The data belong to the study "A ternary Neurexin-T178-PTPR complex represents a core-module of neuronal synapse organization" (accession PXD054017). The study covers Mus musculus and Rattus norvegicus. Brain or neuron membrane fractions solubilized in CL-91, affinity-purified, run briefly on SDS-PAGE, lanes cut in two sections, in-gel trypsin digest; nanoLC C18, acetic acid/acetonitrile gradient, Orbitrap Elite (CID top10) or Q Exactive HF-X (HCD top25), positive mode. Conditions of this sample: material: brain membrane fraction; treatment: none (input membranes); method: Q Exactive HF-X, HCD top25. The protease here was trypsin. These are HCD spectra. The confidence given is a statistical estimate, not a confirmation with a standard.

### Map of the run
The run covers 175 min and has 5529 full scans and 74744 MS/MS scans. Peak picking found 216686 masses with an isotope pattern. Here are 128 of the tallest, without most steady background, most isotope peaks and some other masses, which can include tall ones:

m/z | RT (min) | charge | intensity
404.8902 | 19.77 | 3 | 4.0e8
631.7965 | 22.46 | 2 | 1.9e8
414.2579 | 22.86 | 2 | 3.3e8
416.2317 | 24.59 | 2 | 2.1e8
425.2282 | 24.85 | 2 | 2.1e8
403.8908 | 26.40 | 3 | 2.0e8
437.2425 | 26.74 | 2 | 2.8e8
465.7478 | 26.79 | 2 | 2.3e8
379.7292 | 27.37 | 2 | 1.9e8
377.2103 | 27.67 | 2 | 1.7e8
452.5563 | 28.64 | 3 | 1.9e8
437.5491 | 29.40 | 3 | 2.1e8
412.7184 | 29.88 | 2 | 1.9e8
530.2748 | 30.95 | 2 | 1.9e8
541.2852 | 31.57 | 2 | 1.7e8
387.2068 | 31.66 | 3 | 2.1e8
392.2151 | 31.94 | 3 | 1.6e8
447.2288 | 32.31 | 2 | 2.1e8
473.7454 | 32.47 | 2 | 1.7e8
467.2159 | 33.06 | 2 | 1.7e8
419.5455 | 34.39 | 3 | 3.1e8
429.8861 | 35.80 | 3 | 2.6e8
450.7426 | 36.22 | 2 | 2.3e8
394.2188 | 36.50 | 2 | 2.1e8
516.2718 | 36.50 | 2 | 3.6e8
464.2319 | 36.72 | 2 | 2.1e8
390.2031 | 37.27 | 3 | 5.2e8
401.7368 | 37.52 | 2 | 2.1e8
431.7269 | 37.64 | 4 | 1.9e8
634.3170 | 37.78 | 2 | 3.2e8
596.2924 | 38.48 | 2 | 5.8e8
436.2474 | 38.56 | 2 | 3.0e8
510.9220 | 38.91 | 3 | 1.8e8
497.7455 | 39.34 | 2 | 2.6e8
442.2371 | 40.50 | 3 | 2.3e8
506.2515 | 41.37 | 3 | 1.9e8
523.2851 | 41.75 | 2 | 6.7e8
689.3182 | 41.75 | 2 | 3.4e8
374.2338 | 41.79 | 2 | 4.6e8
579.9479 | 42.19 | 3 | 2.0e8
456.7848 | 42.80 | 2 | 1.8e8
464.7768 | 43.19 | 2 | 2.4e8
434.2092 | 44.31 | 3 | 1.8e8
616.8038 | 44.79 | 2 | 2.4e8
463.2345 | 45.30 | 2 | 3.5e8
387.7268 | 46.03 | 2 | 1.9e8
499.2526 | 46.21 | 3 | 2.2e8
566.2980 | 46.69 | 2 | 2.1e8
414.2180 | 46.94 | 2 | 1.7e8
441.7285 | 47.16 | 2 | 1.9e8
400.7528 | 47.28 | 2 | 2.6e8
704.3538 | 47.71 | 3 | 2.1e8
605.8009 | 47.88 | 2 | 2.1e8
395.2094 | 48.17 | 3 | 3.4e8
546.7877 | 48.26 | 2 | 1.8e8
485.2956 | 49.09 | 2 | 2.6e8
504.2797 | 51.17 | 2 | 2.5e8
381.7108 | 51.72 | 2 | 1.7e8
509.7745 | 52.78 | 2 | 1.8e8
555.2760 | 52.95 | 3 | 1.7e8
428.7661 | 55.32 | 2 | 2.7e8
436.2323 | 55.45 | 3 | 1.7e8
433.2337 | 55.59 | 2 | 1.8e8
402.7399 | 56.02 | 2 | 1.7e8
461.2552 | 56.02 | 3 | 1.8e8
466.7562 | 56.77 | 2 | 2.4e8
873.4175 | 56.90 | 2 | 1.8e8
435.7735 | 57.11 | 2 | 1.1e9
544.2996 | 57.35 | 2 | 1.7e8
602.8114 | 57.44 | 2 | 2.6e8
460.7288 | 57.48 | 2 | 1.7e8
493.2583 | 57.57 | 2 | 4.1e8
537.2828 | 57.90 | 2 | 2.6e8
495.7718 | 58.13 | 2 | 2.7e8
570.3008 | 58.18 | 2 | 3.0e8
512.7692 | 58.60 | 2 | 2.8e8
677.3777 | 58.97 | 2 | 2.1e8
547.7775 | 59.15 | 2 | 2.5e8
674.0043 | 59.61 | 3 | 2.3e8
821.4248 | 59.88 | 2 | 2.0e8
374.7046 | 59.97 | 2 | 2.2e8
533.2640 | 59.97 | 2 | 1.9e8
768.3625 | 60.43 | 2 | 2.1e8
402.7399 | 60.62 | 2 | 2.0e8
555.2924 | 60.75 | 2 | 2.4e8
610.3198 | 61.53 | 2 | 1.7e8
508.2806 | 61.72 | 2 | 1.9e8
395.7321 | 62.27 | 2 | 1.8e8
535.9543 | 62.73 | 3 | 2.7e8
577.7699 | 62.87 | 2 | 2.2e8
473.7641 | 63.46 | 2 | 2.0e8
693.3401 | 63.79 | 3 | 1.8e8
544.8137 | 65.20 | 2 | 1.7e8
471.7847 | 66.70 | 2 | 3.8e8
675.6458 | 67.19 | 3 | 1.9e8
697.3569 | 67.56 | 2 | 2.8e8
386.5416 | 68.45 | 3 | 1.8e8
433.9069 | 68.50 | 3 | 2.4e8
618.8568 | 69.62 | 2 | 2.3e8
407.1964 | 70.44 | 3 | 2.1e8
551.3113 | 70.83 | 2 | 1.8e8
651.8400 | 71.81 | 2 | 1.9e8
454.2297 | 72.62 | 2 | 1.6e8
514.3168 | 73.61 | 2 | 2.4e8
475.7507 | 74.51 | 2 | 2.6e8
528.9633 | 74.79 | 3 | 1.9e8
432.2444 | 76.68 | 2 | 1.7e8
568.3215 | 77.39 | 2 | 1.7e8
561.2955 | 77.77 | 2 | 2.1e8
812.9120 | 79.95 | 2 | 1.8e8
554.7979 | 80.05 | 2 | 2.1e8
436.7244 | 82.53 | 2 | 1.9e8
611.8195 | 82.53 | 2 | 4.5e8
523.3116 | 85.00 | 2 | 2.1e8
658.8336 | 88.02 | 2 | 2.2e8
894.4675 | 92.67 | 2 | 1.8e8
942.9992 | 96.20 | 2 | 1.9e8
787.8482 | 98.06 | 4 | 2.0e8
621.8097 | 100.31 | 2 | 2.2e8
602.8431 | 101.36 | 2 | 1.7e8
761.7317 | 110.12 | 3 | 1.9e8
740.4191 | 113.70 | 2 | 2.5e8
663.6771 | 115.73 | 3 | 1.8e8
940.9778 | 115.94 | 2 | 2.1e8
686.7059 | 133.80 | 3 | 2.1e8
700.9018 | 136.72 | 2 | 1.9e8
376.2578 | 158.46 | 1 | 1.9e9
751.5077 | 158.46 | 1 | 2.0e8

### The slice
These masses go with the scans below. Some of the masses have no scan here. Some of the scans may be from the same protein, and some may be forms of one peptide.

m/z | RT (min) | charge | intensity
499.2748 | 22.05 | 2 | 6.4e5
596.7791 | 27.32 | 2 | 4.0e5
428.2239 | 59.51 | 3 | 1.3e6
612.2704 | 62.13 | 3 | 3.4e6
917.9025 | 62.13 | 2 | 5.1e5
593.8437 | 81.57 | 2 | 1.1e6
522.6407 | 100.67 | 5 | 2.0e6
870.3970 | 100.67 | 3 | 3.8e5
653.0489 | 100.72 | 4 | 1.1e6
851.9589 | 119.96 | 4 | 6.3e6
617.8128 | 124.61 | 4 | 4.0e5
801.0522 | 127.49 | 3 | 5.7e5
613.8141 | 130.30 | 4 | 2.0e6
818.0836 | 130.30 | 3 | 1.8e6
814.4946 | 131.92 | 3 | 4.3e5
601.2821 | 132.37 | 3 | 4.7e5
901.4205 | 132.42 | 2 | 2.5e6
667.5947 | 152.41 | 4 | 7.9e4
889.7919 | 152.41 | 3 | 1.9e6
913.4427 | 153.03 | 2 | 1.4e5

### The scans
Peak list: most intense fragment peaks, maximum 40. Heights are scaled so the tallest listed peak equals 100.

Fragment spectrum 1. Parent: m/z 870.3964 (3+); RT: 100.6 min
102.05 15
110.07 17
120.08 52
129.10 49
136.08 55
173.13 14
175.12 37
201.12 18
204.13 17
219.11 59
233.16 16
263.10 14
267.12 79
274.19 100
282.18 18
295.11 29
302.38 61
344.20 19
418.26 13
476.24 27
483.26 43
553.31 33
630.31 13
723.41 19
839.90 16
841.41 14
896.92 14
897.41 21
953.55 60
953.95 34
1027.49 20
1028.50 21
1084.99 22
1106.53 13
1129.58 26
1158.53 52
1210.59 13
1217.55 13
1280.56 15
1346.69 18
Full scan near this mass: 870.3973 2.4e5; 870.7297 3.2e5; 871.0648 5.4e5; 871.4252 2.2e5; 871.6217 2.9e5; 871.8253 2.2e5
Candidates, best first: {"YMFDFLDEQADKHQIHDSDVR": "90%"}
Protein: Plexin-A1 (Plxna1, P70206)
Ion assignments:
274.19  y2
267.12  a2
136.08  imm. Y
120.08  imm. F
175.12  y1
295.11  b2
476.24  y4
897.41  y15++ iso1
110.07  imm. H
102.05  imm. E
896.92  y15++
841.41  y7
1106.53  y9

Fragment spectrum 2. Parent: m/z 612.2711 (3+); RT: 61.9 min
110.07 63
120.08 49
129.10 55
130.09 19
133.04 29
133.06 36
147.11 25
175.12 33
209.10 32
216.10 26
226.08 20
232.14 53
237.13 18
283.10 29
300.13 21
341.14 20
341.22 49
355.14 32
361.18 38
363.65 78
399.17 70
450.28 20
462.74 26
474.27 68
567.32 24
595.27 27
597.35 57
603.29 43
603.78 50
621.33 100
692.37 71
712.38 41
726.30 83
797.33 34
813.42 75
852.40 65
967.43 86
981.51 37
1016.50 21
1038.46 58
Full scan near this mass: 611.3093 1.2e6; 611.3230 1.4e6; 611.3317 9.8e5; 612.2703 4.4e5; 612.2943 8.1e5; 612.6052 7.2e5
Candidates, best first: {"HVC[Carbamidomethyl]TNNAADC[Carbamidomethyl]AFLEGR": "99%"}
Protein: Plexin-A1 (Plxna1, P70206)
Ion assignments:
621.33  y5
967.43  y8
726.30  b6
363.65  b6++
692.37  y6
399.17  b7++
474.27  y4
852.40  y7
110.07  imm. H
1038.46  y9
232.14  y2
120.08  imm. F
361.18  y3
797.33  b7
175.12  y1
355.14  b6-NH3++
133.04  imm. C(cam)
216.10  internal-TN
300.13  internal-NNA
237.13  b2

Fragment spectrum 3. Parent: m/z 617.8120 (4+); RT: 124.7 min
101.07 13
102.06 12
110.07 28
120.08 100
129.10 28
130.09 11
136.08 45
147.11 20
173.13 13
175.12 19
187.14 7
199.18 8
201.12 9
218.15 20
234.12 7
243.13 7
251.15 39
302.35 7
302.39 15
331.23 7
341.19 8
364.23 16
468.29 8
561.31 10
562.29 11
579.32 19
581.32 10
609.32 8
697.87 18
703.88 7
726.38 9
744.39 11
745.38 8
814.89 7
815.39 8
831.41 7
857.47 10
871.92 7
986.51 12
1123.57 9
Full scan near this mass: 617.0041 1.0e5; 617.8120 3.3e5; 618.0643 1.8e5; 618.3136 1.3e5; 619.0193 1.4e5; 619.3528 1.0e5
Candidates, best first: {"LHLSQFNSM[Oxidation]SALHEIYSYIAK": "99%"}
Protein: Plexin-A1 (Plxna1, P70206)
Ion assignments:
120.08  imm. F
136.08  imm. Y
251.15  b2
110.07  imm. H
129.10  y1-H2O
218.15  y2
147.11  y1
579.32  b5
697.87  y12++
364.23  b3
101.07  imm. Q
102.06  imm. E
986.51  y8
744.39  y6
562.29  y9++
130.09  y1-NH3
857.47  y7
561.31  b5-H2O
581.32  y5
726.38  b6
201.12  y2-NH3
1123.57  y9
745.38  y6 iso1
815.39  y14++ iso1
331.23  y3
871.92  y15++
243.13  internal-EI
814.89  y14++

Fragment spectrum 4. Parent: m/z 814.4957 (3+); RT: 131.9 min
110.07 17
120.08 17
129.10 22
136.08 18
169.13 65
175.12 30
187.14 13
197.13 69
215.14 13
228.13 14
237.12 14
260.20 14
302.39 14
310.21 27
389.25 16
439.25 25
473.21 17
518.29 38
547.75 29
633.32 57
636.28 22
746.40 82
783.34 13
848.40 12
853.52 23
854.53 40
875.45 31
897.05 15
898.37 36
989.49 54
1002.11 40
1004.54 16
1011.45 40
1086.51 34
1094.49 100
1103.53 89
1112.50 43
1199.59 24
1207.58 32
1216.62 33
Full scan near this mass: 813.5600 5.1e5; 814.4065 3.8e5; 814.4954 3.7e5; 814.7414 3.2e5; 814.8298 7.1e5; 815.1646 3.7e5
Candidates, best first: {"PVLEPLSPTGLLELKPSSPLILK": "90%"}
Protein: Plexin-A1 (Plxna1, P70206)
Ion assignments:
197.13  b2
169.13  a2
1002.11  y19++
854.53  y8
518.29  b5-H2O
310.21  b3
439.25  b4
853.52  y16++
129.10  y1-H2O
897.05  y17++
260.20  y2
187.14  y3++

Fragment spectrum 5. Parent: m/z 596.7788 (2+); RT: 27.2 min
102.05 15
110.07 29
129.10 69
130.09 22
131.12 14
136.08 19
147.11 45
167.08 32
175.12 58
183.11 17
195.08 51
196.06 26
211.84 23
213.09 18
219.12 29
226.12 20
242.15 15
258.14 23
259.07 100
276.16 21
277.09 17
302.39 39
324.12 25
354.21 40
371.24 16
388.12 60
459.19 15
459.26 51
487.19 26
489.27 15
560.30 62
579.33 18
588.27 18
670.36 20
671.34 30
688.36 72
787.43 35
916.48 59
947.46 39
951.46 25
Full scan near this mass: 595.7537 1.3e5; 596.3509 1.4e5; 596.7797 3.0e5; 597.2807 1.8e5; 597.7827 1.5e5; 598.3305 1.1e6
Candidates, best first: {"EM[Oxidation]EVQANVEK": "99%"}
Protein: Plexin-A1 (Plxna1, P70206)
Ion assignments:
259.07  b2-H2O
688.36  y6
129.10  y1-H2O
560.30  y5
388.12  b3-H2O
916.48  y8
147.11  y1
787.43  y7
671.34  y6-NH3
487.19  b4-H2O
258.14  y2-H2O
130.09  y1-NH3
276.16  y2
670.36  y6-H2O
588.27  precursor-NH3++
213.09  b2-CH4SO
277.09  b2
489.27  y4
102.05  a1

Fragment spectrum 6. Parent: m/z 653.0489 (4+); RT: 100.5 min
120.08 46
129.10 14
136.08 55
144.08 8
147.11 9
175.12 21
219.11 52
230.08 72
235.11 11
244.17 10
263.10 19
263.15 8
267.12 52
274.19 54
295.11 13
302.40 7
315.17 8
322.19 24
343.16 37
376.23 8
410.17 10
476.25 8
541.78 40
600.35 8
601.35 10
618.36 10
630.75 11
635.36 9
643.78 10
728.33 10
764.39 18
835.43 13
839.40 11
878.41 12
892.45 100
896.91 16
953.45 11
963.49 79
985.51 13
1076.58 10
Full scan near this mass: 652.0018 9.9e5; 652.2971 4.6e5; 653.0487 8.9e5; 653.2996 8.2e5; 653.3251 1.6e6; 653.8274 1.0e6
Same neutral mass as scan 1, in a different charge state and at about the same time. Shared peaks include that scan's b2, y1, y2, y4 and y15++.
Candidates, best first: {"YMFDFLDEQADKHQIHDSDVR": "90%"}
Protein: Plexin-A1 (Plxna1, P70206)
Ion assignments:
136.08  imm. Y
274.19  y2
267.12  a2
120.08  imm. F
175.12  y1
896.91  y15++
295.11  b2
839.40  y14++
953.45  y16++
728.33  y6
410.17  internal-FDF
476.25  y4
315.17  internal-ADK

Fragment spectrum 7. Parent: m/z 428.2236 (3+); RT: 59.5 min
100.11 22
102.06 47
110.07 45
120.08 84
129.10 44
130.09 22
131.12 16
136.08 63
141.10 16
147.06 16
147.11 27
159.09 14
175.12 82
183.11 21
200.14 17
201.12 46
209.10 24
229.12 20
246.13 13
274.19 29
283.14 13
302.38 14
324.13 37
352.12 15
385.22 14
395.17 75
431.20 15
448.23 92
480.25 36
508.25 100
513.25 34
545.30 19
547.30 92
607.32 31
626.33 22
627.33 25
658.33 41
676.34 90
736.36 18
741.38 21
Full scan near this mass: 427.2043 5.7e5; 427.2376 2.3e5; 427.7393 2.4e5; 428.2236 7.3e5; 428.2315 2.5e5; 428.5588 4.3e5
Candidates, best first: {"AHDALVEVC[Propionamide]VR": "90%"}
Protein: Plexin-A1 (Plxna1, P70206)
Ion assignments:
508.25  b5
448.23  y3
547.30  y4
676.34  y5
175.12  y1
395.17  b4
102.06  imm. E
201.12  internal-VE-CO
110.07  imm. H
658.33  y5-H2O
324.13  b3
480.25  a5
607.32  b6
274.19  y2
209.10  b2
229.12  internal-VE
736.36  b7
431.20  y3-NH3

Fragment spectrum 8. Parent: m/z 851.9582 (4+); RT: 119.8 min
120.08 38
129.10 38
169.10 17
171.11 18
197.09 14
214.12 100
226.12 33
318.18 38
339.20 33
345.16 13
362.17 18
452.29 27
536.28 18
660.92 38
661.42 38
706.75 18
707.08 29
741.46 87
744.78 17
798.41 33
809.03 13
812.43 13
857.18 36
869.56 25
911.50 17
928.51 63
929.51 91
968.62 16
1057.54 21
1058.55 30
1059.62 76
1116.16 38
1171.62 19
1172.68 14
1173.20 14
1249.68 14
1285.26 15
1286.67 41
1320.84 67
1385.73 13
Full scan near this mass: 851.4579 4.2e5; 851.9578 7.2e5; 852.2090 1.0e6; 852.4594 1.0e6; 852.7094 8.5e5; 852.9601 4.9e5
Candidates, best first: {"VNMSEDC[Carbamidomethyl]PQILPSTHIYVPVGVVKPITLAAR": "90%"}
Protein: Plexin-A1 (Plxna1, P70206)
Ion assignments:
214.12  b2
741.46  y7
1059.62  y20++
1320.84  y13
661.42  y13++ iso1
660.92  y13++
1116.16  y21++
857.18  y24+++
226.12  internal-PQ
339.20  internal-PQI
707.08  y20+++ iso1
452.29  internal-PQIL
869.56  y8
706.75  y20+++
536.28  internal-PSTHI
968.62  y9
1285.26  y24++
197.09  b2-NH3
345.16  b3

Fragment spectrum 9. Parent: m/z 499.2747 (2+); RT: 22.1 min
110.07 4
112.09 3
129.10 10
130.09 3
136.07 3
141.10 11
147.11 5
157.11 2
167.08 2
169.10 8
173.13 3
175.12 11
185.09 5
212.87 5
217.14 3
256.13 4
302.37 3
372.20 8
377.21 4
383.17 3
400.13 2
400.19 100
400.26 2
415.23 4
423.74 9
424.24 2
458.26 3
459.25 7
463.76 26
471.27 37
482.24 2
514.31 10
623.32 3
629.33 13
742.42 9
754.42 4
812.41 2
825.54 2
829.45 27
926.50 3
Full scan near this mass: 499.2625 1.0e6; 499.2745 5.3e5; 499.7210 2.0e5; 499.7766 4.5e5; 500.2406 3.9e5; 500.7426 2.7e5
Candidates, best first: {"APSIDNPKR": "99%"}
Protein: Plexin-A1 (Plxna1, P70206)
Ion assignments:
829.45  y7
463.76  y8++
629.33  y5
175.12  y1
141.10  a2
514.31  y4
742.42  y6
169.10  b2
256.13  b3
415.23  y7++
112.09  imm. R-NH3
926.50  y8
157.11  y1-H2O
812.41  y7-NH3

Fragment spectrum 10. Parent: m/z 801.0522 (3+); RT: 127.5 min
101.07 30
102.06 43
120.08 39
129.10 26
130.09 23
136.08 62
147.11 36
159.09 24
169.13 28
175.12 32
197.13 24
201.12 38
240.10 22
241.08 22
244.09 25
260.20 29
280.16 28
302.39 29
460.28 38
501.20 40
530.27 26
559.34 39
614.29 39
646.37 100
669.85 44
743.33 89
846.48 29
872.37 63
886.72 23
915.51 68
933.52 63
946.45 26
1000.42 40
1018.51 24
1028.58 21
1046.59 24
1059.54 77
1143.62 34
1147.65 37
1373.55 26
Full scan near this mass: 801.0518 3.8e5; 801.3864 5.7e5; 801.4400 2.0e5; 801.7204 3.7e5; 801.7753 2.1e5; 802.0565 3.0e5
Candidates, best first: {"RGDGDLEEQEEDIDQIVAEIK": "99%"}
Protein: Amyloid-beta A4 precursor protein-binding family A member 2 (Apba2, P98084)
Ion assignments:
743.33  b7
915.51  y8
872.37  b8
102.06  imm. E
501.20  b5
1000.42  b9
614.29  b6
559.34  y5
460.28  y4
147.11  y1
1143.62  y10
101.07  imm. Q
260.20  y2
129.10  y1-H2O
1373.55  b12
130.09  y1-NH3

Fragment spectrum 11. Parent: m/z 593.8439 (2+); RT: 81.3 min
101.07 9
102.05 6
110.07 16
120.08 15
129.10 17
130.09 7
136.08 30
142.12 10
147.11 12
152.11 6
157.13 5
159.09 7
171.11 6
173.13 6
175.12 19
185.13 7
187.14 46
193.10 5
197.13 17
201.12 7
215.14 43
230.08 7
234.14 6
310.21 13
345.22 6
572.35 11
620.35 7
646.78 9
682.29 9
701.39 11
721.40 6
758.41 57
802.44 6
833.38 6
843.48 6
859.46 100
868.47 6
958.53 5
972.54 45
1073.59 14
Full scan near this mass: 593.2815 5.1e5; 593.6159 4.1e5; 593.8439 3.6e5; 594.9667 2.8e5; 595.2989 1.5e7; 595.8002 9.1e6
Candidates, best first: {"LTITGENLGLR": "99%"}
Protein: Plexin-A1 (Plxna1, P70206)
Ion assignments:
859.46  y8
758.41  y7
187.14  a2
972.54  y9
215.14  b2
175.12  y1
197.13  b2-H2O
1073.59  y10
310.21  b3-H2O
572.35  y5
701.39  y6
345.22  y3
102.05  imm. E
171.11  internal-LG

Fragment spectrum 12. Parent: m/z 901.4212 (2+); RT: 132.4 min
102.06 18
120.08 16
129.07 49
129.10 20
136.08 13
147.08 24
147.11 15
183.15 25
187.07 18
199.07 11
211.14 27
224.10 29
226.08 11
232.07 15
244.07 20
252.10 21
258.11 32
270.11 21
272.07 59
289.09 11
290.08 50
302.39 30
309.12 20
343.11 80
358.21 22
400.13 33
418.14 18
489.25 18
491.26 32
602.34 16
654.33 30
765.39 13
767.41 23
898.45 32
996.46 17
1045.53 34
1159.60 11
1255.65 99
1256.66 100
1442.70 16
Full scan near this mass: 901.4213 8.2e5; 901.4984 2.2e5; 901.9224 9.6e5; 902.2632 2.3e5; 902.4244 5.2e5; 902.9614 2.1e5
Candidates, best first: {"EC[Carbamidomethyl]AGEPLFMLYC[Carbamidomethyl]AIK": "99%"}
Protein: Plexin-A1 (Plxna1, P70206) (or a close relative)
Ion assignments:
1256.66  y10 iso1
1255.65  y10
343.11  b3-H2O
272.07  b2-H2O
290.08  b2
129.07  internal-AG
1045.53  y8
400.13  b4-H2O
898.45  y7
258.11  internal-AGE
491.26  y4
654.33  y5
211.14  internal-PL
183.15  internal-PL-CO
767.41  y6
358.21  internal-PLF
129.10  y1-H2O
187.07  internal-GE
102.06  a1
489.25  internal-PLFM
418.14  b4
120.08  imm. F
602.34  internal-PLFML
147.11  y1
232.07  internal-C[Carbamidomethyl]A
136.08  imm. Y
765.39  internal-PLFMLY
289.09  internal-C[Carbamidomethyl]AG

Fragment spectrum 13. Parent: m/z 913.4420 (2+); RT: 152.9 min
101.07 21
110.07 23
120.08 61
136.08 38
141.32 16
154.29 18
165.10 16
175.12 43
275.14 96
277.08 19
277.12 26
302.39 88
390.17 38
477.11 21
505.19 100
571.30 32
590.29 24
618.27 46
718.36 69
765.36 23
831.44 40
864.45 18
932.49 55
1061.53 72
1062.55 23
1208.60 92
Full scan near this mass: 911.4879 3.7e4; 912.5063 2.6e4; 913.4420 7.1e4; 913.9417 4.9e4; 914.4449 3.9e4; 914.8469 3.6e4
Candidates, best first: {"[Formyl]-FVDDLFETIFSTAHR": "85%", "anything else": "15%"}
Protein: Plexin-A1 (Plxna1, P70206) (or a close relative)
Ion assignments:
505.19  b4
275.14  b2
1208.60  y10
1061.53  y9
718.36  y6
120.08  imm. F
932.49  y8
618.27  b5
175.12  y1
831.44  y7
390.17  b3
571.30  y5
277.12  internal-FE
590.29  a5
1062.55  y9 iso1
110.07  imm. H
765.36  b6

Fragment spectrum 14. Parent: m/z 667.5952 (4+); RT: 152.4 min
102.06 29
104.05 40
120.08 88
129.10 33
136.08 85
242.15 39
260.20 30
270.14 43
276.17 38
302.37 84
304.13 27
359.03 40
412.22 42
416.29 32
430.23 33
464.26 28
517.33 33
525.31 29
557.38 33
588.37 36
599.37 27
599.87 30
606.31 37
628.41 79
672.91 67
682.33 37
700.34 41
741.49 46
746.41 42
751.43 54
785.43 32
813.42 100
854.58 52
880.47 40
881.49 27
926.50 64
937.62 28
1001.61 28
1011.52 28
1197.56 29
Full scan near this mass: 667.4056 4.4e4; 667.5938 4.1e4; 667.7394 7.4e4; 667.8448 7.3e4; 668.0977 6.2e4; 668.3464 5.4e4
Candidates, best first: {"DRGNVASLIMTALQGEMEYATGVLK": "90%"}
Protein: Plexin-A1 (Plxna1, P70206)
Ion assignments:
813.42  b8
136.08  imm. Y
926.50  b9
751.43  y7
700.34  b7
880.47  y8
104.05  imm. M
242.15  internal-LQ
606.31  b12-H2O++
682.33  b7-H2O
588.37  y6
129.10  y1-H2O
517.33  y5
785.43  a8
416.29  y4
260.20  y2
102.06  imm. E
1197.56  y11
1011.52  y9
304.13  internal-MTA

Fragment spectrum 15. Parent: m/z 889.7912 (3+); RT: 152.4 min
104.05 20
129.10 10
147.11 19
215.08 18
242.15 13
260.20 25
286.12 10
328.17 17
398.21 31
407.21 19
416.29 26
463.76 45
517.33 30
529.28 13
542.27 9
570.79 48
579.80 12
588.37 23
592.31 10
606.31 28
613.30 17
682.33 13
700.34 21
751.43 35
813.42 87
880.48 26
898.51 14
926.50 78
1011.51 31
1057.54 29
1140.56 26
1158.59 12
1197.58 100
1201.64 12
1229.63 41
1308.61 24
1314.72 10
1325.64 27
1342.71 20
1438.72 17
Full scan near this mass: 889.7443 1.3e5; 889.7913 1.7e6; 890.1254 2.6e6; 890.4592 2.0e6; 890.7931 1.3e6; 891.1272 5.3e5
Same neutral mass as scan 14, at another charge and at about the same time. Shared peaks include scan 14's y2, y4, y5, y6, y7, y8, y9 and y11.
Candidates, best first: {"DRGNVASLIMTALQGEMEYATGVLK": "99%"}
Protein: Plexin-A1 (Plxna1, P70206)
Ion assignments:
1197.58  y11
813.42  b8
926.50  b9
463.76  b9++
1229.63  b12
751.43  y7
1011.51  y9
398.21  b8-H2O++
517.33  y5
1057.54  b10
606.31  b12-H2O++
1325.64  y12
416.29  y4
880.48  y8
1140.56  y10
260.20  y2
1308.61  y12-NH3
588.37  y6
700.34  b7
1342.71  b13
104.05  imm. M
147.11  y1
407.21  b8++
1438.72  y13
328.17  internal-RGN
613.30  b6
898.51  a9
242.15  internal-LQ
529.28  b10++
682.33  b7-H2O
579.80  b11++
1158.59  b11
1201.64  a12
1314.72  a13
129.10  y1-H2O
542.27  b5

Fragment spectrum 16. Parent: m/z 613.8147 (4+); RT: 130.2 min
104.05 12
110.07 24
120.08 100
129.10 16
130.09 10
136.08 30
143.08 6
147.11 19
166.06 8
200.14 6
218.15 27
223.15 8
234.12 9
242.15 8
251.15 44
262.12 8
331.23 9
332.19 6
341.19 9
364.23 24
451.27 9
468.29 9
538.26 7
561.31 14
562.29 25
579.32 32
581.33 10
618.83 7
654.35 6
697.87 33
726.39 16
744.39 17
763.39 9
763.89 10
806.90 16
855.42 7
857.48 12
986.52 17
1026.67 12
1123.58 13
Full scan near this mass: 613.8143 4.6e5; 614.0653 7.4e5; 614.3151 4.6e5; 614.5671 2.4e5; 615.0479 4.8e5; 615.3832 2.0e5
Against scan 3, this peptide measures about 15.99 Da lighter. Shared peaks include that scan's y3, y5, y6, y7, y8, y9, y9++ and y12++. Shifted by that mass, divided by the ion's charge: that scan's y14++ to 806.90.
Candidates, best first: {"LHLSQFNSMSALHEIYSYIAK": "99%"}
Protein: Plexin-A1 (Plxna1, P70206)
Ion assignments:
120.08  imm. F
251.15  b2
697.87  y12++
579.32  b5
136.08  imm. Y
218.15  y2
562.29  y9++
364.23  b3
110.07  imm. H
147.11  y1
986.52  y8
744.39  y6
129.10  y1-H2O
726.39  b6
806.90  y14++
561.31  b5-H2O
1123.58  y9
857.48  y7
104.05  imm. M
130.09  y1-NH3
581.33  y5
763.89  y13++ iso1
234.12  internal-FN-CO
763.39  y13++
331.23  y3
451.27  b4
223.15  a2
262.12  internal-FN
855.42  y15-NH3++
618.83  y10++
654.35  y11++
200.14  y2-H2O

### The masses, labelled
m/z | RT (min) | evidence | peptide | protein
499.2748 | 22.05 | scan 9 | APSIDNPKR | Plxna1
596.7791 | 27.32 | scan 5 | EM[Oxidation]EVQANVEK | Plxna1
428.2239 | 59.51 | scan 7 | AHDALVEVC[Propionamide]VR | Plxna1
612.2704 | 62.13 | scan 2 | HVC[Carbamidomethyl]TNNAADC[Carbamidomethyl]AFLEGR | Plxna1
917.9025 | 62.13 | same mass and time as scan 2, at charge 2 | HVC[Carbamidomethyl]TNNAADC[Carbamidomethyl]AFLEGR | Plxna1
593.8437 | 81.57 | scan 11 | LTITGENLGLR | Plxna1
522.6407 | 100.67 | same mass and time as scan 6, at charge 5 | YMFDFLDEQADKHQIHDSDVR | Plxna1
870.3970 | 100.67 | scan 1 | YMFDFLDEQADKHQIHDSDVR | Plxna1
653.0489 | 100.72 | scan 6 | YMFDFLDEQADKHQIHDSDVR | Plxna1
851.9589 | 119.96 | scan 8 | VNMSEDC[Carbamidomethyl]PQILPSTHIYVPVGVVKPITLAAR | Plxna1
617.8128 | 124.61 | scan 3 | LHLSQFNSM[Oxidation]SALHEIYSYIAK | Plxna1
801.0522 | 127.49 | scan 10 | RGDGDLEEQEEDIDQIVAEIK | Apba2
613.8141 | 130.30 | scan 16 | LHLSQFNSMSALHEIYSYIAK | Plxna1
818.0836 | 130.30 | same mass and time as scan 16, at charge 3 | LHLSQFNSMSALHEIYSYIAK | Plxna1
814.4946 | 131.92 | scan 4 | PVLEPLSPTGLLELKPSSPLILK | Plxna1
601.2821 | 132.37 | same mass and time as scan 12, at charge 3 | EC[Carbamidomethyl]AGEPLFMLYC[Carbamidomethyl]AIK | Plxna1 (or a close relative)
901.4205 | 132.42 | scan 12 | EC[Carbamidomethyl]AGEPLFMLYC[Carbamidomethyl]AIK | Plxna1 (or a close relative)
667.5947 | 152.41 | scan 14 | DRGNVASLIMTALQGEMEYATGVLK | Plxna1
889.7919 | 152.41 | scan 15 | DRGNVASLIMTALQGEMEYATGVLK | Plxna1
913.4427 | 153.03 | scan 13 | [Formyl]-FVDDLFETIFSTAHR | Plxna1 (or a close relative)

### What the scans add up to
- Scans 1, 2, 3, 4, 5, 6, 7, 8, 9, 11, 12, 13, 14, 15 and 16: 12 peptides of Plexin-A1 (Plxna1, P70206). These scans cover residues 682-728, 880-890, 930-940, 1104-1112, 1148-1170, 1342-1351, 1383-1407, 1453-1467, 1691-1705, 1715-1735 and 1839-1859 of its 1894 residues. 2 of the peptides could also come from a close relative.